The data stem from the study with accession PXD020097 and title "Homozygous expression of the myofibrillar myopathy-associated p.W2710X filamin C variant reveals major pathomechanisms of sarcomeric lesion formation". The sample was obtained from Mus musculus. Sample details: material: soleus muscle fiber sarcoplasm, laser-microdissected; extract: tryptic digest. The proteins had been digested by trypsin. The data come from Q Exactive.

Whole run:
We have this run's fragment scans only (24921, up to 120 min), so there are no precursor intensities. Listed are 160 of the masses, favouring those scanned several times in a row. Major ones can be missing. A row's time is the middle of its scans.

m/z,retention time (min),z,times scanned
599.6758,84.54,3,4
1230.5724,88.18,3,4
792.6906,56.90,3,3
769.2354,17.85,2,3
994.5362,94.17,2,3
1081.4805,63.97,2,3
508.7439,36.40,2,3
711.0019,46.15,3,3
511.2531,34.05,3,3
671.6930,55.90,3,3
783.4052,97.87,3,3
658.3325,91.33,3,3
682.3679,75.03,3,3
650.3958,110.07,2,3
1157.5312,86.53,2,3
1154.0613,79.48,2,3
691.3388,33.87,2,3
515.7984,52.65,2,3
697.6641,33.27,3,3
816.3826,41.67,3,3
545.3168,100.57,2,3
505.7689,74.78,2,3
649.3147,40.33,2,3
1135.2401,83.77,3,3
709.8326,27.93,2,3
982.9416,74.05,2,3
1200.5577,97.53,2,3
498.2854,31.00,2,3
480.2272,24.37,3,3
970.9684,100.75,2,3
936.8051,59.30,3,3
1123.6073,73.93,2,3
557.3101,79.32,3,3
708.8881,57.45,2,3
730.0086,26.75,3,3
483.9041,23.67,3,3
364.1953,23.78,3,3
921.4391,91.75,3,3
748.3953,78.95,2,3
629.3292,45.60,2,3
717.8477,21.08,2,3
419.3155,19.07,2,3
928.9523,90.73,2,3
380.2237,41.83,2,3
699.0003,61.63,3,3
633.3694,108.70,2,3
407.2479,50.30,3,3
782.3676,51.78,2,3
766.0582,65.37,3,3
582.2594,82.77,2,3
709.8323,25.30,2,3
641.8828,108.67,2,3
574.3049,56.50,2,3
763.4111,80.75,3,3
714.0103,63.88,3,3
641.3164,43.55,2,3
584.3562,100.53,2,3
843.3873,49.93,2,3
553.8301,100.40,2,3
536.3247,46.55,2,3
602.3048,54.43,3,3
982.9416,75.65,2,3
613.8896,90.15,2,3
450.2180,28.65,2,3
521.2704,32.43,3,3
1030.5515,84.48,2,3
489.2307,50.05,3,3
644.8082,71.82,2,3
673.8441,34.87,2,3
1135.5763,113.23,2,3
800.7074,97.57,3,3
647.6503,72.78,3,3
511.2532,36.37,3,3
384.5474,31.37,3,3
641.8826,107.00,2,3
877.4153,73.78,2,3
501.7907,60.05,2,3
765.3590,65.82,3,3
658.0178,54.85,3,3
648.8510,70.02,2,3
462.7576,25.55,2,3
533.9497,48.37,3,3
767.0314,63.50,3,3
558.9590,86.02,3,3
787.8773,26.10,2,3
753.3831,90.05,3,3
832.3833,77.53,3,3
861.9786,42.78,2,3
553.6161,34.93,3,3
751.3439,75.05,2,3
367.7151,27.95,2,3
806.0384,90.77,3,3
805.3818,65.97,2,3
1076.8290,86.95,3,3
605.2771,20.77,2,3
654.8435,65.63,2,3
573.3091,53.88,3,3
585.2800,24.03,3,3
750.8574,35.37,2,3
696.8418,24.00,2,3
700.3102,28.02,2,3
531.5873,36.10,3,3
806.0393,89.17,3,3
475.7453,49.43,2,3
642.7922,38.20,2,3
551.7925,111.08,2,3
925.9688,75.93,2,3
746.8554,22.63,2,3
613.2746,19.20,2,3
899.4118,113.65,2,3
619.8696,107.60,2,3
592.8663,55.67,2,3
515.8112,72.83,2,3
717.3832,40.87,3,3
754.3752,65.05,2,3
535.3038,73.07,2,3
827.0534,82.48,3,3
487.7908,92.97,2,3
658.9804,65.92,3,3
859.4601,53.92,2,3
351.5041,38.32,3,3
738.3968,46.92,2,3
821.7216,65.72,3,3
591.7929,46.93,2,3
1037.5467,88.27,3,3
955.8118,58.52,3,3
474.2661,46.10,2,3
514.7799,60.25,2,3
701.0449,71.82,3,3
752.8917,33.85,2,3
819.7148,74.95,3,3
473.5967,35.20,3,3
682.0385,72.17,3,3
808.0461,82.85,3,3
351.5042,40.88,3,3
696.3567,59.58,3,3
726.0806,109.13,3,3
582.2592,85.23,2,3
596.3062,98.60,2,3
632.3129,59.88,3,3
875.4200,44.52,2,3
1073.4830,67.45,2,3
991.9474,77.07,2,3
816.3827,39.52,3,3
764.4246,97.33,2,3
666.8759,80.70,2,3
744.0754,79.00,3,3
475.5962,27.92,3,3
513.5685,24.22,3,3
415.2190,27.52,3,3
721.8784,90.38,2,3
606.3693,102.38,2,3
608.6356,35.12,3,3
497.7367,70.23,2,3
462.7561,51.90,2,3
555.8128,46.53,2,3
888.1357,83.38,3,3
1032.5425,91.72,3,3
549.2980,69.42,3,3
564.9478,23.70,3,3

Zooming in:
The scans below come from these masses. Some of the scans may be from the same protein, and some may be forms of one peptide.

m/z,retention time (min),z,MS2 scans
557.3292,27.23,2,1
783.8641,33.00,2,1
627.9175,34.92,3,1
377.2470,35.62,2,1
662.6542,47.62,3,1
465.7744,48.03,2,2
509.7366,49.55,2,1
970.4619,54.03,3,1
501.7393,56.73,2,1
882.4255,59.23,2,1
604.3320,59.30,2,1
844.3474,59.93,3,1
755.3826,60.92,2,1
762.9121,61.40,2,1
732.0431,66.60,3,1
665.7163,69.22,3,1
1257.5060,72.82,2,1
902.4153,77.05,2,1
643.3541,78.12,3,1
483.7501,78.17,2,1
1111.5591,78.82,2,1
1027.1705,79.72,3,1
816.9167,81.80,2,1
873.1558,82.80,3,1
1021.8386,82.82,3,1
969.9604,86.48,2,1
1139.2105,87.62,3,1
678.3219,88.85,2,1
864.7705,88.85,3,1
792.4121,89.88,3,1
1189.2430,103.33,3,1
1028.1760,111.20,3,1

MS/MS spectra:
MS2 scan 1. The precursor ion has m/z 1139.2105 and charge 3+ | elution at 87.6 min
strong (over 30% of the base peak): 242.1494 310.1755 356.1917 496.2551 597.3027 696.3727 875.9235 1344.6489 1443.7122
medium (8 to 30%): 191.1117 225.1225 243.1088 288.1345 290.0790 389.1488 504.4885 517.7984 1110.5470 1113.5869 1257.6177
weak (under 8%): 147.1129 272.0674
ID: IQNIVVSEHQSATFEC[Carbamidomethyl]EVSFDDAIVTWYK (probable)
Source protein: Titin (Ttn, A2ASS6)
Peak annotations: y1 at 147.11, b2-NH3 at 225.12, b2 at 242.15, QN internal at 243.11, EC[Carbamidomethyl]-H2O internal at 272.07, TW internal at 288.13, EC[Carbamidomethyl] internal at 290.08, y2 at 310.18, b3 at 356.19, C[Carbamidomethyl]EV internal at 389.15, y3 at 496.26, y4 at 597.30, y5 at 696.37, y9 at 1110.55, y10 at 1257.62, y11 at 1344.65, y12 at 1443.71

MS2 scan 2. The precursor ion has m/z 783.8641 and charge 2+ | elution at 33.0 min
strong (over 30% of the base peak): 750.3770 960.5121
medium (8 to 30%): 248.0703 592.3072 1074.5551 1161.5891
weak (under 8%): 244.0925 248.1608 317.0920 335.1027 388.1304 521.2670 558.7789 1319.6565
ID: SC[Carbamidomethyl]SASNPLGTASSTAR (secure)
Source protein: Titin (Ttn, A2ASS6)
Peak annotations: b2 at 248.07, b3-H2O at 317.09, b3 at 335.10, b4-H2O at 388.13, y5 at 521.27, y6 at 592.31, y8 at 750.38, y10 at 960.51, y11 at 1074.56, y12 at 1161.59, y14 at 1319.66

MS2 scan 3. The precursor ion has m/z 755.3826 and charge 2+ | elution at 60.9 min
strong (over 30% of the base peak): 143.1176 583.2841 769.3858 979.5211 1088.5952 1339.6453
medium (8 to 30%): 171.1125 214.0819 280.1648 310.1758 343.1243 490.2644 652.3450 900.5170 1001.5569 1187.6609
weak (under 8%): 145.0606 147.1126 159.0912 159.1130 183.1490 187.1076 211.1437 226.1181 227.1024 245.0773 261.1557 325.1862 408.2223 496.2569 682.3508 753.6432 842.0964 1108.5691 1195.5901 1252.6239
ID: AVSGSEPISVSWYK (secure)
Source protein: Titin (Ttn, A2ASS6)
Peak annotations: a2 at 143.12, SG internal at 145.06, y1 at 147.11, Imm-W at 159.09, VS-CO internal at 159.11, b2 at 171.11, PI-CO internal at 183.15, VS internal at 187.11, PI internal at 211.14, EP internal at 227.10, y2 at 310.18, y8(2+) at 490.26, y3 at 496.26, y4 at 583.28, y5 at 682.35, y6 at 769.39, y8 at 979.52, y9 at 1108.57, y10 at 1195.59, y11 at 1252.62, y12 at 1339.65

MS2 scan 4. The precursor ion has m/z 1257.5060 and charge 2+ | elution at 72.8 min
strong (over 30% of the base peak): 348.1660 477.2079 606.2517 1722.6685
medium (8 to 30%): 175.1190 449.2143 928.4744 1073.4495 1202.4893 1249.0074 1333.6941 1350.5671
ID: [Gln->pyro-Glu]-QVHEEWEEDFEEGQEYYER (probable)
Source protein: Titin (Ttn, A2ASS6)
Peak annotations: y1 at 175.12, b3 at 348.17, y3-H2O at 449.21, b4 at 477.21, b5 at 606.25, y8 at 1073.45, y9 at 1202.49, y13 at 1722.67

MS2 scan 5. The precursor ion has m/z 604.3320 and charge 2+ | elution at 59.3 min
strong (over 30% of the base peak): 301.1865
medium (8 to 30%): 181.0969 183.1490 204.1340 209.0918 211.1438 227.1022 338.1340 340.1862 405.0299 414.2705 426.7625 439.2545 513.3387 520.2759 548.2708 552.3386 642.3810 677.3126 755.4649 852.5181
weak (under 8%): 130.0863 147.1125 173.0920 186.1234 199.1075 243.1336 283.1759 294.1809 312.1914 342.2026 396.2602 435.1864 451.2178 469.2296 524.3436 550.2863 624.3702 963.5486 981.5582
ID: EPEPLEVLPGK (secure)
Source protein: Titin (Ttn, A2ASS6)
Peak annotations: y1-NH3 at 130.09, y1 at 147.11, PL-CO internal at 183.15, y2-H2O at 186.12, a2 at 199.11, y2 at 204.13, b2-H2O at 209.09, PL internal at 211.14, b2 at 227.10, LE internal at 243.13, y3-H2O at 283.18, y3 at 301.19, b3-H2O at 338.13, EPL internal at 340.19, LEV internal at 342.20, y4-H2O at 396.26, y4 at 414.27, y8(2+) at 426.76, b4-H2O at 435.19, PLEV internal at 439.25, EPLE internal at 469.23, y5 at 513.34, b5-H2O at 548.27, PLEVL internal at 552.34, y6-H2O at 624.37, y6 at 642.38, b6-H2O at 677.31, y7 at 755.46, y8 at 852.52, y9-H2O at 963.55, y9 at 981.56

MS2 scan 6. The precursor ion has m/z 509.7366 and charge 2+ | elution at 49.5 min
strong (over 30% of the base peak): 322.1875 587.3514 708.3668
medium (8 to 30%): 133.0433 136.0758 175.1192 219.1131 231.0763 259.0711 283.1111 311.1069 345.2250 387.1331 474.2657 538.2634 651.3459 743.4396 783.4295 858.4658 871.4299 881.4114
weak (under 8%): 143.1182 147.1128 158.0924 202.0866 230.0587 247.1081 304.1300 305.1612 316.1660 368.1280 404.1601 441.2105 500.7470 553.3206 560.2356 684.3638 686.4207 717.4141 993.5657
ID: M[Oxidation]YGITDFR (secure)
Source protein: Titin (Ttn, A2ASS6)
Peak annotations: Imm-Y at 136.08, y1-NH3 at 158.09, y1 at 175.12, b2-CH4SO at 247.11, a2 at 283.11, b3-CH4SO at 304.13, y2-NH3 at 305.16, b2 at 311.11, y2 at 322.19, b3 at 368.13, y4 at 538.26, y5 at 651.35, y6 at 708.37, y7 at 871.43

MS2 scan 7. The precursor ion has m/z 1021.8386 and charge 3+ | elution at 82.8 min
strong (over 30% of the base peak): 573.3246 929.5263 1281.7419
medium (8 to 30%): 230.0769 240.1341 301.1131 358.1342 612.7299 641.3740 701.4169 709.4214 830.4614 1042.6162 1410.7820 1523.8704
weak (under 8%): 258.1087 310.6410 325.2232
ID: NDAGMQEC[Carbamidomethyl]YATLSVLEPAAIVEKPESIK (probable)
Source protein: Titin (Ttn, A2ASS6)
Peak annotations: b2 at 230.08, PAA internal at 240.13, QE internal at 258.11, b3 at 301.11, b4 at 358.13, y5 at 573.32, y12(2+) at 641.37, y6 at 701.42, y7 at 830.46, y8 at 929.53, y9 at 1042.62, y12 at 1281.74, y13 at 1410.78, y14 at 1523.87

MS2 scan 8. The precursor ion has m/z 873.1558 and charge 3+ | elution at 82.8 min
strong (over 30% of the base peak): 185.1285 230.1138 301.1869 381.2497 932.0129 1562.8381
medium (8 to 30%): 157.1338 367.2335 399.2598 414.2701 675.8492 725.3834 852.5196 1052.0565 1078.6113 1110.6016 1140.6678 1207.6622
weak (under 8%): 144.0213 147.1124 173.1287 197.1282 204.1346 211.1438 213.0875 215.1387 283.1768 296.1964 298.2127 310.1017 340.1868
Against scan 5, the neutral mass is about 1409.80 Da heavier. Recurring here: scan 5's y1, y2, y3, y4 and y8.
ID: ALLTVQEPPSFVKEPEPLEVLPGK (probable)
Source protein: Titin (Ttn, A2ASS6)
Peak annotations: y1 at 147.11, a2 at 157.13, b2 at 185.13, LT-H2O internal at 197.13, y2 at 204.13, PL internal at 211.14, LT internal at 215.14, y3-H2O at 283.18, b3 at 298.21, y3 at 301.19, EPL internal at 340.19, VLPG internal at 367.23, b4-H2O at 381.25, b4 at 399.26, y4 at 414.27, y8 at 852.52, y19-NH3(2+) at 1052.06, y10 at 1078.61, y11 at 1207.66

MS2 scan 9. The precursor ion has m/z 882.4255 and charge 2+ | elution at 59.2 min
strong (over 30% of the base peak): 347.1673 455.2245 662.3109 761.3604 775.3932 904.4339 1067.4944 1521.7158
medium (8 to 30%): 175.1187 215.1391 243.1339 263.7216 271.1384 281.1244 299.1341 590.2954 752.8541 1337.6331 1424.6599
ID: LEPSNK[Formyl]YEISIDGDR (probable)
Source protein: Titin (Ttn, A2ASS6)
Peak annotations: y1 at 175.12, a2 at 215.14, b2 at 243.13, NK[Formyl] internal at 271.14, PSN-H2O internal at 281.12, PSN internal at 299.13, y3 at 347.17, PSNK[Formyl] internal at 455.22, y6 at 662.31, y13-NH3(2+) at 752.85, y13(2+) at 761.36, y7 at 775.39, y8 at 904.43, y9 at 1067.49, y11 at 1337.63, y12 at 1424.66, y13 at 1521.72

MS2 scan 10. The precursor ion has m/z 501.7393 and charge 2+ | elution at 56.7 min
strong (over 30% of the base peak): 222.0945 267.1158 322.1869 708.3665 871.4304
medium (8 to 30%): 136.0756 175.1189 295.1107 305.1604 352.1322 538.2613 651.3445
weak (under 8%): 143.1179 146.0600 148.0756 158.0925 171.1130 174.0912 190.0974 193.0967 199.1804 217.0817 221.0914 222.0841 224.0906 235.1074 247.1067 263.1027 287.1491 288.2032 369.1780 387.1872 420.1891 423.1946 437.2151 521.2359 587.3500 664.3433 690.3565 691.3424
Relative to scan 6, this peptide measures about 15.99 Da lighter. Recurring here: that scan's y1, y2, y4, y5, y6 and y7. Moved by the same mass: scan 6's b2 to 295.11, b3 to 352.13.
ID: MYGITDFR (secure)
Source protein: Titin (Ttn, A2ASS6)
Peak annotations: Imm-Y at 136.08, GI-CO internal at 143.12, y1-NH3 at 158.09, GI internal at 171.11, y1 at 175.12, YG-CO internal at 193.10, TD internal at 217.08, YG internal at 221.09, DF-CO internal at 235.11, DF internal at 263.10, a2 at 267.12, b2 at 295.11, y2-NH3 at 305.16, y2 at 322.19, b3 at 352.13, GITD internal at 387.19, y3-NH3 at 420.19, y3 at 437.22, y4-NH3 at 521.24, y4 at 538.26, y5 at 651.34, y6-H2O at 690.36, y6-NH3 at 691.34, y6 at 708.37, y7 at 871.43

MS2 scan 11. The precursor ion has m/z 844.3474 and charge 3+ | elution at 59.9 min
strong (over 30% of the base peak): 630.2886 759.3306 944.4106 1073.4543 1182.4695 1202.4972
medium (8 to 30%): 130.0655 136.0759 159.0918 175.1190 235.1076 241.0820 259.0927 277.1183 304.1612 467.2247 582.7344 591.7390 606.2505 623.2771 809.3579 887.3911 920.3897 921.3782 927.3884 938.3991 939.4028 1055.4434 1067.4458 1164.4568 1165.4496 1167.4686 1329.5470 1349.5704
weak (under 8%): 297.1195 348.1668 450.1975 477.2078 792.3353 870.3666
Compared with scan 4, the neutral mass is about 17.02 Da heavier. Shared peaks include that scan's y1, y8 and y9. Shifted by that mass: that scan's b5 to 623.28.
ID: QVHEEWEEDFEEGQEYYER (secure)
Source protein: Titin (Ttn, A2ASS6)
Peak annotations: Imm-Y at 136.08, Imm-W at 159.09, y1 at 175.12, EE-H2O internal at 241.08, EE internal at 259.09, FE internal at 277.12, y2 at 304.16, b3-NH3 at 348.17, y3-NH3 at 450.20, y3 at 467.22, b4-NH3 at 477.21, b9-H2O(2+) at 582.73, b9(2+) at 591.74, b5-NH3 at 606.25, b5 at 623.28, y4 at 630.29, y5 at 759.33, b6-NH3 at 792.34, b6 at 809.36, y6-NH3 at 870.37, y6 at 887.39, b7-H2O at 920.39, b7-NH3 at 921.38, y7-NH3 at 927.39, b7 at 938.40, b7 iso1 at 939.40, y7 at 944.41, y8-H2O at 1055.44, b8 at 1067.45, y8 at 1073.45, b9-H2O at 1164.46, b9-NH3 at 1165.45, b9 at 1182.47, y9 at 1202.50, b10 at 1329.55, y10 at 1349.57

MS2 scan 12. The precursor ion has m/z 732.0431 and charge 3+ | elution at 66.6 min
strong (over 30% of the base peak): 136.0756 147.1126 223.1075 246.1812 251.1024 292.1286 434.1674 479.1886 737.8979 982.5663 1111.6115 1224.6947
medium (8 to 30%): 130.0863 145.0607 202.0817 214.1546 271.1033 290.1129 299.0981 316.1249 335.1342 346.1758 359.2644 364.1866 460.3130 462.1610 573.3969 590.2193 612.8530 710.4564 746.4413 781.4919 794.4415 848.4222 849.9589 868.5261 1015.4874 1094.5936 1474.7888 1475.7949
ID: SGGNYQISYLENSAHLTIVK (secure)
Source protein: Titin (Ttn, A2ASS6)
Peak annotations: y1-NH3 at 130.09, Imm-Y at 136.08, b2 at 145.06, y1 at 147.11, b3 at 202.08, SY-CO internal at 223.11, y2 at 246.18, SY internal at 251.10, YQ internal at 292.13, b4-NH3 at 299.10, b4 at 316.12, GNY internal at 335.13, ISY-H2O internal at 346.18, y3 at 359.26, ISY internal at 364.19, y4 at 460.31, b5-NH3 at 462.16, b5 at 479.19, y5 at 573.40, b6-NH3 at 590.22, y11(2+) at 612.85, y6 at 710.46, y13(2+) at 737.90, y7 at 781.49, y14(2+) at 794.44, y15-NH3(2+) at 849.96, y8 at 868.53, y9 at 982.57, y10-NH3 at 1094.59, y10 at 1111.61, y11 at 1224.69, y13 at 1474.79, y13 iso1 at 1475.79

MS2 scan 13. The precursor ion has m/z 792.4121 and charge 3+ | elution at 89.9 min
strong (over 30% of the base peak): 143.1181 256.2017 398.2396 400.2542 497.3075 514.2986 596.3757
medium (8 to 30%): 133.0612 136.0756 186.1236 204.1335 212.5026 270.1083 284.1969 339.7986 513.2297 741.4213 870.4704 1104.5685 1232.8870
ID: [Carbamidomethyl]-IINVVPGDSGVYSFEVQNPVGK (uncertain)
Source protein: Titin (Ttn, A2ASS6), if the peptide is right
Peak annotations: Imm-Y at 136.08, a1 at 143.12, y2-H2O at 186.12, y2 at 204.13, a2 at 256.20, PGD internal at 270.11, b2 at 284.20, b3 at 398.24, y4 at 400.25, b4 at 497.31, PGDSGV internal at 513.23, y5 at 514.30, b5 at 596.38, y7 at 741.42, y8 at 870.47, y10 at 1104.57

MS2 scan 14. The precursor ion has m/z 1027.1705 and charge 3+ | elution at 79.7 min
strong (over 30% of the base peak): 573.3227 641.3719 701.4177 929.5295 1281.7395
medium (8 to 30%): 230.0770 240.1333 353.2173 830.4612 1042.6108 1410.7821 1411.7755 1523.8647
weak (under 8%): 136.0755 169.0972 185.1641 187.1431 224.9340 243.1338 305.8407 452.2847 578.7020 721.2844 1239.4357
Relative to scan 7, this peptide measures about 16.00 Da heavier. The peaks in common include scan 7's y6, y7, y8, y9, y12, y12(2+), y13 and y14.
ID: NDAGM[Oxidation]QEC[Carbamidomethyl]YATLSVLEPAAIVEKPESIK (probable)
Source protein: Titin (Ttn, A2ASS6)
Peak annotations: Imm-Y at 136.08, PA internal at 169.10, b2 at 230.08, PAA internal at 240.13, LE internal at 243.13, PAAI internal at 353.22, PAAIV internal at 452.28, y5 at 573.32, y12(2+) at 641.37, y6 at 701.42, y7 at 830.46, y8 at 929.53, y9 at 1042.61, b11-H2O at 1239.44, y12 at 1281.74, y13 at 1410.78, y13 iso1 at 1411.78, y14 at 1523.86

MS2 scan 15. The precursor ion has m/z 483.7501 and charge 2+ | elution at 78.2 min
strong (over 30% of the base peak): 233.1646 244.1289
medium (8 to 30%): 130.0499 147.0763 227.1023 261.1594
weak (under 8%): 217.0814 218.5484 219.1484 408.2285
ID: LFFVSEPQ (secure)
Source protein: Titin (Ttn, A2ASS6)
Peak annotations: y1-NH3 at 130.05, y1 at 147.08, SE internal at 217.08, y2-NH3 at 227.10, a2 at 233.16, y2 at 244.13, b2 at 261.16, b3 at 408.23

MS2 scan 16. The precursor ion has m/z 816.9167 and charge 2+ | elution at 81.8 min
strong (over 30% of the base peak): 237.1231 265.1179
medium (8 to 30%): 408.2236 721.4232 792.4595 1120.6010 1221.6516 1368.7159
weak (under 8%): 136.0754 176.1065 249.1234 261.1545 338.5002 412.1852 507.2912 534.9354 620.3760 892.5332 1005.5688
ID: TYFTN[Deamidated]NVATLVFNK (probable)
Source protein: Titin (Ttn, A2ASS6)
Peak annotations: Imm-Y at 136.08, a2 at 237.12, FT internal at 249.12, y2 at 261.15, b2 at 265.12, y3 at 408.22, b3 at 412.19, y4 at 507.29, y5 at 620.38, y6 at 721.42, y7 at 792.46, y9 at 1005.57, y10 at 1120.60, y11 at 1221.65, y12 at 1368.72

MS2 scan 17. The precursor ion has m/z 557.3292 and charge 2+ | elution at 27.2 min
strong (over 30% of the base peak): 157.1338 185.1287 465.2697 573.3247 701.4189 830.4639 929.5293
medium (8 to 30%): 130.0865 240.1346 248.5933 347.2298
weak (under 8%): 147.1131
Compared with scan 7, the neutral mass is about 1949.85 Da lighter. Shared peaks include that scan's y5, y6, y7 and y8.
ID: AIVEKPESIK (secure)
Source protein: Titin (Ttn, A2ASS6)
Peak annotations: y1-NH3 at 130.09, y1 at 147.11, a2 at 157.13, b2 at 185.13, y3 at 347.23, y8(2+) at 465.27, y5 at 573.32, y6 at 701.42, y7 at 830.46, y8 at 929.53

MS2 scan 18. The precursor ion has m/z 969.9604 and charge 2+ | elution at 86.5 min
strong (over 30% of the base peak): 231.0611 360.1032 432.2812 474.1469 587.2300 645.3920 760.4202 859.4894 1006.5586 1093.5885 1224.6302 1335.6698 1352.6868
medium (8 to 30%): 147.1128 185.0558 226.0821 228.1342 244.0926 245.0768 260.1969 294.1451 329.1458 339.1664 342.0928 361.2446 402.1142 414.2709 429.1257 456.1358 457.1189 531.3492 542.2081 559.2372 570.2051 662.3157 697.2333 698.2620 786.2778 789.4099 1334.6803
ID: DDENLQMSFVDNVATLK (secure)
Source protein: Titin (Ttn, A2ASS6)
Peak annotations: y1 at 147.11, EN-H2O internal at 226.08, NL internal at 228.13, b2 at 231.06, EN internal at 244.09, DE internal at 245.08, y2 at 260.20, VDN internal at 329.15, b3-H2O at 342.09, b3 at 360.10, y3 at 361.24, y4-H2O at 414.27, y4 at 432.28, b4-H2O at 456.14, b4-NH3 at 457.12, b4 at 474.15, y5 at 531.35, a5 at 559.24, b5-NH3 at 570.21, b5 at 587.23, y6 at 645.39, b6-NH3 at 698.26, y7 at 760.42, y8 at 859.49, y9 at 1006.56, y10 at 1093.59, y11 at 1224.63, y12-H2O at 1334.68, y12-NH3 at 1335.67, y12 at 1352.69

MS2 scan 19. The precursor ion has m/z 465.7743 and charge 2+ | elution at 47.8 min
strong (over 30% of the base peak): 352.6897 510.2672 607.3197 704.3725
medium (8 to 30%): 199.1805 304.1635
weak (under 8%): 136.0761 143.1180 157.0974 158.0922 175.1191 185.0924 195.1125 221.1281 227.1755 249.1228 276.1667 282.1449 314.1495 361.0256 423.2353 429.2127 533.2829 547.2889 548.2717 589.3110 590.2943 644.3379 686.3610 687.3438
ID: IIPPSFTR (secure)
Source protein: Titin (Ttn, A2ASS6)
Peak annotations: PS-CO internal at 157.10, y1-NH3 at 158.09, y1 at 175.12, PS internal at 185.09, PP internal at 195.11, a2 at 199.18, FT-CO internal at 221.13, b2 at 227.18, FT internal at 249.12, y2 at 276.17, PPS internal at 282.14, y5(2+) at 304.16, y6(2+) at 352.69, y3 at 423.24, PPSF internal at 429.21, y4 at 510.27, y5-H2O at 589.31, y5-NH3 at 590.29, y5 at 607.32, y6-H2O at 686.36, y6-NH3 at 687.34, y6 at 704.37

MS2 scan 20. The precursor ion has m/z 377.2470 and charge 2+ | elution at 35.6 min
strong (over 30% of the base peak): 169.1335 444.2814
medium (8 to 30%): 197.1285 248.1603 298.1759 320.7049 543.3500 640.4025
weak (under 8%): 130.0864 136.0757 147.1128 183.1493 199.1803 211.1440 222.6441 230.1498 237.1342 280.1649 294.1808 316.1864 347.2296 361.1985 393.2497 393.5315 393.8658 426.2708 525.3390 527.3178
ID: IPVPVTK (secure)
Source protein: Titin (Ttn, A2ASS6)
Peak annotations: y1-NH3 at 130.09, y1 at 147.11, PV-CO internal at 169.13, a2 at 183.15, PV internal at 197.13, b2 at 211.14, y4(2+) at 222.64, y2-H2O at 230.15, y2 at 248.16, PVT-H2O internal at 280.16, PVP internal at 294.18, PVT internal at 298.18, y6(2+) at 320.70, y3 at 347.23, PVPV internal at 393.25, y4-H2O at 426.27, y4 at 444.28, y5-H2O at 525.34, y5 at 543.35, y6 at 640.40

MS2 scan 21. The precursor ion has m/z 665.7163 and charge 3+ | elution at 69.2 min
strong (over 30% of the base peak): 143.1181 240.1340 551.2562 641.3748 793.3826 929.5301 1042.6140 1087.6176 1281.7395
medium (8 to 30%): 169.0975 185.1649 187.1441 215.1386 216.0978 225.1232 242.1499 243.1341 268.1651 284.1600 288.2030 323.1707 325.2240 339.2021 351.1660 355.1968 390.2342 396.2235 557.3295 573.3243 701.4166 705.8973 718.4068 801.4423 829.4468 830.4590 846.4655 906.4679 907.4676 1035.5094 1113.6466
Relative to scan 17, the neutral mass is about 881.48 Da heavier. Recurring here: that scan's y5, y6, y7 and y8.
ID: ATLSVLEPAAIVEKPESIK (probable)
Source protein: Titin (Ttn, A2ASS6)
Peak annotations: PA internal at 169.10, TL-CO internal at 187.14, TL internal at 215.14, LE-H2O internal at 225.12, PAA internal at 240.13, LE internal at 243.13, b3-H2O at 268.17, b4-H2O at 355.20, y10(2+) at 557.33, y5 at 573.32, y12(2+) at 641.37, y6 at 701.42, y13(2+) at 705.90, y7 at 830.46, y8 at 929.53, y9 at 1042.61, y10 at 1113.65, y12 at 1281.74

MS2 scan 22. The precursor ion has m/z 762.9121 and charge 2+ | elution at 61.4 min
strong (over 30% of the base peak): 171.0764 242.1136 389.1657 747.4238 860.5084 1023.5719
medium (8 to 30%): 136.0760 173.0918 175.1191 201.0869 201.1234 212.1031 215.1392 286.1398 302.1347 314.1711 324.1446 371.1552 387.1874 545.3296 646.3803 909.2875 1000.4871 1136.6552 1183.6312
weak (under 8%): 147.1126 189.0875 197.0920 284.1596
ID: STAELYLTTK[Formyl]EIK (probable)
Source protein: Titin (Ttn, A2ASS6)
Peak annotations: Imm-Y at 136.08, y1 at 147.11, b2-H2O at 171.08, TA internal at 173.09, b2 at 189.09, AE internal at 201.09, LT internal at 215.14, b3-H2O at 242.11, K[Formyl]E internal at 286.14, TAE internal at 302.13, AEL internal at 314.17, b4-H2O at 371.16, TK[Formyl]E internal at 387.19, b4 at 389.17, y4 at 545.33, y5 at 646.38, y6 at 747.42, y7 at 860.51, y8 at 1023.57, y9 at 1136.66

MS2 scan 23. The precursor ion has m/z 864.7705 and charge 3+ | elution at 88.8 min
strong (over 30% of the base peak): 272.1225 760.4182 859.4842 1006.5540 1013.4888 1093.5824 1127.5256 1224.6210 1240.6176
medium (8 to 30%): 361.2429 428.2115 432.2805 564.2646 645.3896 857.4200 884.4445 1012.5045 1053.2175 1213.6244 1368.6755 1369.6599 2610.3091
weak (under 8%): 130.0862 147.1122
Compared with scan 18, the neutral mass is about 653.38 Da heavier. The peaks in common include scan 18's y3, y4, y6, y7, y8, y9, y10 and y11. Moved by the same mass: that scan's b2 to 884.44 (b8 here), b3 to 1013.49 (b9 here), b4 to 1127.53 (b10 here), b5 to 1240.62 (b11 here).
ID: DGVLLRDDENLQMSFVDNVATLK (secure)
Source protein: Titin (Ttn, A2ASS6)
Peak annotations: y1-NH3 at 130.09, y1 at 147.11, b3 at 272.12, y3 at 361.24, VDNV internal at 428.21, y4 at 432.28, b10(2+) at 564.26, y6 at 645.39, y7 at 760.42, y8 at 859.48, b8 at 884.44, y9 at 1006.55, b9 at 1013.49, y10 at 1093.58, b10 at 1127.53, y11 at 1224.62, b11 at 1240.62, b12 at 1368.68

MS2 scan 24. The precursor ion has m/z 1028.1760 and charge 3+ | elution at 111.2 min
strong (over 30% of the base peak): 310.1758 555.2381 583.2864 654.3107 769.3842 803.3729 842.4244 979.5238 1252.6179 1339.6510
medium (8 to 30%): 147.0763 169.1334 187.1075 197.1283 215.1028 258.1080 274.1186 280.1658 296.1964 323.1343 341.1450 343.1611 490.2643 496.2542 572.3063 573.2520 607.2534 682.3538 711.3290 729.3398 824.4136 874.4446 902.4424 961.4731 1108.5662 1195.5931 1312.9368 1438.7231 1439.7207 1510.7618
Relative to scan 3, this peptide measures about 1572.76 Da heavier. Recurring here: scan 3's y5, y6, y8, y8(2+), y9, y10, y11 and y12.
ID: DVQETVGLPVVFEC[Carbamidomethyl]AVSGSEPISVSWYK (secure)
Source protein: Titin (Ttn, A2ASS6)
Peak annotations: y2-NH3(2+) at 147.08, PV-CO internal at 169.13, a2 at 187.11, PV internal at 197.13, b2 at 215.10, QE internal at 258.11, SW internal at 274.12, PVV internal at 296.20, y2 at 310.18, b3 at 343.16, y8(2+) at 490.26, y3 at 496.25, b5-H2O at 555.24, PVVFE internal at 572.31, b5 at 573.25, y4 at 583.29, b6-H2O at 654.31, y5 at 682.35, b7-H2O at 711.33, b7 at 729.34, y6 at 769.38, b8-H2O at 824.41, b8 at 842.42, y8 at 979.52, y9 at 1108.57, y10 at 1195.59, y11 at 1252.62, y12 at 1339.65, y13 at 1438.72, y13 iso1 at 1439.72

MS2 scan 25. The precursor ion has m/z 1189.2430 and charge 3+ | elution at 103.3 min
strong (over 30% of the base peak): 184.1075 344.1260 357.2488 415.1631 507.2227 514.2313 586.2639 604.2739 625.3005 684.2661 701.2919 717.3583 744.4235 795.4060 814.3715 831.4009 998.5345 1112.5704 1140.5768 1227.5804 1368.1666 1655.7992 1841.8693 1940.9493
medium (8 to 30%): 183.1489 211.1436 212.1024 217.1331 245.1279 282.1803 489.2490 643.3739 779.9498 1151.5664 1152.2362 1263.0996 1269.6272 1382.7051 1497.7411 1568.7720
ID: NPPFFDIPLAPMDAVVGESADLEC[Carbamidomethyl]HVTGTQPIK (probable)
Source protein: Titin (Ttn, A2ASS6)
Peak annotations: IP-CO internal at 183.15, a2 at 184.11, IP internal at 211.14, b2 at 212.10, PF-CO internal at 217.13, PF internal at 245.13, PLA internal at 282.18, PMD internal at 344.13, y3 at 357.25, APMD internal at 415.16, PPFF internal at 489.25, PFFD internal at 507.22, PMDAV internal at 514.23, b5-NH3 at 586.26, PPFFD internal at 604.27, PLAPMD internal at 625.30, y6 at 643.37, b6-NH3 at 701.29, PPFFDI internal at 717.36, y7 at 744.42, b7-NH3 at 814.37, b7 at 831.40, b10 at 1112.57, y10 at 1140.58, y23(2+) at 1227.58, y24(2+) at 1263.10, y11 at 1269.63, y26(2+) at 1368.17, y12 at 1382.71, y13 at 1497.74, y14 at 1568.77, y15 at 1655.80, y17 at 1841.87

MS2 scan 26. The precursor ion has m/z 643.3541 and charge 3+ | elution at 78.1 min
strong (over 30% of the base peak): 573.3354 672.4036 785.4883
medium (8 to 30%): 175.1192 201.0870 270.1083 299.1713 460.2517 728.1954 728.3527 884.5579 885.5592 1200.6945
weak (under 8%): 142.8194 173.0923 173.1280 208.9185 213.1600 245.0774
ID: AENSVGAVASSAVLVIK[Formyl]ER (uncertain)
Source protein: Titin (Ttn, A2ASS6), if the peptide is right
Peak annotations: a2 at 173.09, y1 at 175.12, b2 at 201.09, VL internal at 213.16, GAVA internal at 299.17, y3 at 460.25, y4 at 573.34, y5 at 672.40, b8 at 728.35, y6 at 785.49, y7 at 884.56, y7 iso1 at 885.56, y11 at 1200.69

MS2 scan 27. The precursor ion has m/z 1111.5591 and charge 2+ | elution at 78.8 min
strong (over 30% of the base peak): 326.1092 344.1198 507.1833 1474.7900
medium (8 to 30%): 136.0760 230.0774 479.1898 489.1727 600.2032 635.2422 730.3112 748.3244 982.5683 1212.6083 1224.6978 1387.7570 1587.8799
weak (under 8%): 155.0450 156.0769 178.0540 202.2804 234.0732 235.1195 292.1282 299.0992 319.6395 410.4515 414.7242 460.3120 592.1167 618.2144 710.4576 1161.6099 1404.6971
Against scan 12, the neutral mass is about 28.00 Da heavier. The peaks in common include that scan's y4, y6, y9, y11 and y13. Moved by the same mass: scan 12's b3 to 230.08, b4 to 344.12, b5 to 507.18.
ID: [Formyl]-SGGNYQISYLENSAHLTIVK (probable)
Source protein: Titin (Ttn, A2ASS6)
Peak annotations: Imm-Y at 136.08, b2-H2O at 155.05, b3 at 230.08, YQ internal at 292.13, b4-H2O at 326.11, b4 at 344.12, y4 at 460.31, a5 at 479.19, b5-H2O at 489.17, b5 at 507.18, b6-NH3 at 618.21, b6 at 635.24, y6 at 710.46, b7-H2O at 730.31, b7 at 748.32, y9 at 982.57, y11 at 1224.70, y12 at 1387.76, y13 at 1474.79, y14 at 1587.88

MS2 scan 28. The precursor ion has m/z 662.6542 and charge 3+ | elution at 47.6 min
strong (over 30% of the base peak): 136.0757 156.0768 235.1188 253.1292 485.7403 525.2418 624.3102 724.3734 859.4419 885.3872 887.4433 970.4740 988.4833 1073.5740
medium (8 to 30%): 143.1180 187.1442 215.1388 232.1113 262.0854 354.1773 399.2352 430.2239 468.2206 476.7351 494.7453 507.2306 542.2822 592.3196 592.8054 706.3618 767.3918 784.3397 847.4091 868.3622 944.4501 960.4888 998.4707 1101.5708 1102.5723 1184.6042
ID: EIRPGGNYTITC[Carbamidomethyl]VGNTPH (secure)
Source protein: Titin (Ttn, A2ASS6)
Peak annotations: Imm-Y at 136.08, y1 at 156.08, a2 at 215.14, y2-H2O at 235.12, y2 at 253.13, TC[Carbamidomethyl] internal at 262.09, y3 at 354.18, b3 at 399.24, y4 at 468.22, b9-H2O(2+) at 485.74, b9(2+) at 494.75, y5-H2O at 507.23, y5 at 525.24, b10-H2O(2+) at 542.28, b6-H2O at 592.32, b11-H2O(2+) at 592.81, y6 at 624.31, b7-H2O at 706.36, b7 at 724.37, y7 at 784.34, a8 at 859.44, y8-NH3 at 868.36, y8 at 885.39, b8 at 887.44, a9 at 960.49, b9-H2O at 970.47, b9 at 988.48, y9 at 998.47, a10 at 1073.57, b10 at 1101.57, b10 iso1 at 1102.57, b11-H2O at 1184.60

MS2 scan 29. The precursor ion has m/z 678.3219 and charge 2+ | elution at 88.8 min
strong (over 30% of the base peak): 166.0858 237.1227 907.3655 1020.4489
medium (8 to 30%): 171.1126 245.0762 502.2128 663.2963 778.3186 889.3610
ID: DEKEFEELVAF (secure)
Source protein: Titin (Ttn, A2ASS6)
Peak annotations: y1 at 166.09, VA internal at 171.11, y2 at 237.12, b2 at 245.08, b4 at 502.21, b6 at 778.32, b7-H2O at 889.36, b7 at 907.37, b8 at 1020.45

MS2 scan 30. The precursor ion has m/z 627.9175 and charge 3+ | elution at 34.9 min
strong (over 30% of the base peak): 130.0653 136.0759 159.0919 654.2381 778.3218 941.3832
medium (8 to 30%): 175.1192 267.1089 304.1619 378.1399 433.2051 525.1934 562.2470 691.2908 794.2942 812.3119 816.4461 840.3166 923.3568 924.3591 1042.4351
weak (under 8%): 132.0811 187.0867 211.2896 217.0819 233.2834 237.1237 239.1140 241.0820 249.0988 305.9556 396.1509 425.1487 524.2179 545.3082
ID: HEEEEWTYSEEEER (secure)
Source protein: Titin (Ttn, A2ASS6)
Peak annotations: Imm-Y at 136.08, Imm-W at 159.09, y1 at 175.12, SE internal at 217.08, a2 at 239.11, b2-H2O at 249.10, b2 at 267.11, y2 at 304.16, b3-H2O at 378.14, b3 at 396.15, y3 at 433.21, b4 at 525.19, y4 at 562.25, b5 at 654.24, y5 at 691.29, y6 at 778.32, b6 at 840.32, b7-H2O at 923.36, y7-NH3 at 924.36, y7 at 941.38, y8 at 1042.44

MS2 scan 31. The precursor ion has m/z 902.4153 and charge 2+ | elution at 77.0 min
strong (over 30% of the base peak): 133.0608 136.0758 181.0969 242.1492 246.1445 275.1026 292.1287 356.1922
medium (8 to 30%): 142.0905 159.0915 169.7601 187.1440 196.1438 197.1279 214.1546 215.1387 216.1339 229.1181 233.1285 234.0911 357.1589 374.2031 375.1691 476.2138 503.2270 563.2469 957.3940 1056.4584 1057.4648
ID: YQTTFSDNVC[Carbamidomethyl]TLQLN (probable)
Source protein: Titin (Ttn, A2ASS6)
Peak annotations: y1 at 133.06, Imm-Y at 136.08, TL-CO internal at 187.14, TL-H2O internal at 197.13, LQ-CO internal at 214.15, TL internal at 215.14, y2-NH3 at 229.12, LQ internal at 242.15, y2 at 246.14, b2-NH3 at 275.10, b2 at 292.13, y3-H2O at 356.19, y3 at 374.20, b3-H2O at 375.17, b4-H2O at 476.21, C[Carbamidomethyl]TLQ internal at 503.23, b8 at 957.39, b9 at 1056.46, b9 iso1 at 1057.46

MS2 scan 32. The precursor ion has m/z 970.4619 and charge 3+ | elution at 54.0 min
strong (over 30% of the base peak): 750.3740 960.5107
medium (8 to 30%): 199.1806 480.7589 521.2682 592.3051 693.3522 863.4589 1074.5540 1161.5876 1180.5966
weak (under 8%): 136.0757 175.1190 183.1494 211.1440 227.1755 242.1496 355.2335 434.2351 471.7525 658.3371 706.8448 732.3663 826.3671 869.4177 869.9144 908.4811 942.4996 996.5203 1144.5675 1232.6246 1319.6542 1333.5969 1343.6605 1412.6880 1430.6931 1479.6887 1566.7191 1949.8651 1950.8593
Compared with scan 2, the neutral mass is about 1342.65 Da heavier. The peaks in common include that scan's y5, y6, y8, y10, y11, y12 and y14.
ID: ILQTDLSHSGQYSC[Carbamidomethyl]SASNPLGTASSTAR (secure)
Source protein: Titin (Ttn, A2ASS6)
Peak annotations: Imm-Y at 136.08, y1 at 175.12, PL-CO internal at 183.15, a2 at 199.18, PL internal at 211.14, b2 at 227.18, LQ internal at 242.15, b3 at 355.23, y4 at 434.24, y10-H2O(2+) at 471.75, y10(2+) at 480.76, y5 at 521.27, y6 at 592.31, y7 at 693.35, b13-H2O(2+) at 706.84, y8-H2O at 732.37, y8 at 750.37, y9 at 863.46, b8 at 908.48, y10-H2O at 942.50, y10 at 960.51, y11 at 1074.55, y12-NH3 at 1144.57, y12 at 1161.59, b11 at 1180.60, y13 at 1232.62, y14 at 1319.65, y26-NH3(2+) at 1333.60, b12 at 1343.66, b13-H2O at 1412.69, b13 at 1430.69, y15 at 1479.69, y16 at 1566.72, b18 at 1949.87, b18 iso1 at 1950.86

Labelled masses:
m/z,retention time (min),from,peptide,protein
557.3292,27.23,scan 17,AIVEKPESIK,Ttn
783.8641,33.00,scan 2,SC[Carbamidomethyl]SASNPLGTASSTAR,Ttn
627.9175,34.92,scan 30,HEEEEWTYSEEEER,Ttn
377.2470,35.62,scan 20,IPVPVTK,Ttn
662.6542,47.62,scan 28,EIRPGGNYTITC[Carbamidomethyl]VGNTPH,Ttn
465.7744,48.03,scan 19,IIPPSFTR,Ttn
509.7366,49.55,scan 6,M[Oxidation]YGITDFR,Ttn
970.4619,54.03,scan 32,ILQTDLSHSGQYSC[Carbamidomethyl]SASNPLGTASSTAR,Ttn
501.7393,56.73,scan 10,MYGITDFR,Ttn
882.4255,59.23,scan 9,LEPSNK[Formyl]YEISIDGDR,Ttn
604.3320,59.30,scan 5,EPEPLEVLPGK,Ttn
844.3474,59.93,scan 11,QVHEEWEEDFEEGQEYYER,Ttn
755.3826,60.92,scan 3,AVSGSEPISVSWYK,Ttn
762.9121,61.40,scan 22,STAELYLTTK[Formyl]EIK,Ttn
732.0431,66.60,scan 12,SGGNYQISYLENSAHLTIVK,Ttn
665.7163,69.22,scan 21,ATLSVLEPAAIVEKPESIK,Ttn
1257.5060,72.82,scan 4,[Gln->pyro-Glu]-QVHEEWEEDFEEGQEYYER,Ttn
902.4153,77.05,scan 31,YQTTFSDNVC[Carbamidomethyl]TLQLN,Ttn
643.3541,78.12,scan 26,AENSVGAVASSAVLVIK[Formyl]ER (only a guess),"Ttn, if the peptide is right"
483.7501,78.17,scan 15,LFFVSEPQ,Ttn
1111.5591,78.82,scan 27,[Formyl]-SGGNYQISYLENSAHLTIVK,Ttn
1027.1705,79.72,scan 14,NDAGM[Oxidation]QEC[Carbamidomethyl]YATLSVLEPAAIVEKPESIK,Ttn
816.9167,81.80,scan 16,TYFTN[Deamidated]NVATLVFNK,Ttn
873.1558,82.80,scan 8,ALLTVQEPPSFVKEPEPLEVLPGK,Ttn
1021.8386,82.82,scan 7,NDAGMQEC[Carbamidomethyl]YATLSVLEPAAIVEKPESIK,Ttn
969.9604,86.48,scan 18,DDENLQMSFVDNVATLK,Ttn
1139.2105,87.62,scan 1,IQNIVVSEHQSATFEC[Carbamidomethyl]EVSFDDAIVTWYK,Ttn
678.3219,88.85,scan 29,DEKEFEELVAF,Ttn
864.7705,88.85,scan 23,DGVLLRDDENLQMSFVDNVATLK,Ttn
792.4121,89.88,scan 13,[Carbamidomethyl]-IINVVPGDSGVYSFEVQNPVGK (only a guess),"Ttn, if the peptide is right"
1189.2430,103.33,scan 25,NPPFFDIPLAPMDAVVGESADLEC[Carbamidomethyl]HVTGTQPIK,Ttn
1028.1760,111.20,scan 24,DVQETVGLPVVFEC[Carbamidomethyl]AVSGSEPISVSWYK,Ttn

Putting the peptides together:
- Scans 1, 2, 3, 4, 5, 6, 7, 8, 9, 10, 11, 12, 14, 15, 16, 17, 18, 19, 20, 21, 22, 23, 24, 25, 27, 28, 29, 30, 31 and 32: 26 peptides of Titin (Ttn, A2ASS6). These scans cover residues 6734-6748, 6773-6796, 7015-7028, 7099-7149, 7198-7215, 8457-8484, 8567-8574, 8953-8980, 9039-9071, 9083-9102, 9342-9349, 9485-9492, 9523-9533, 9585-9599, 9728-9756, 9805-9817, 9998-10016, 10244-10250 and 10369-10382 of its 35213 residues. Scans 13 and 26 may belong here too.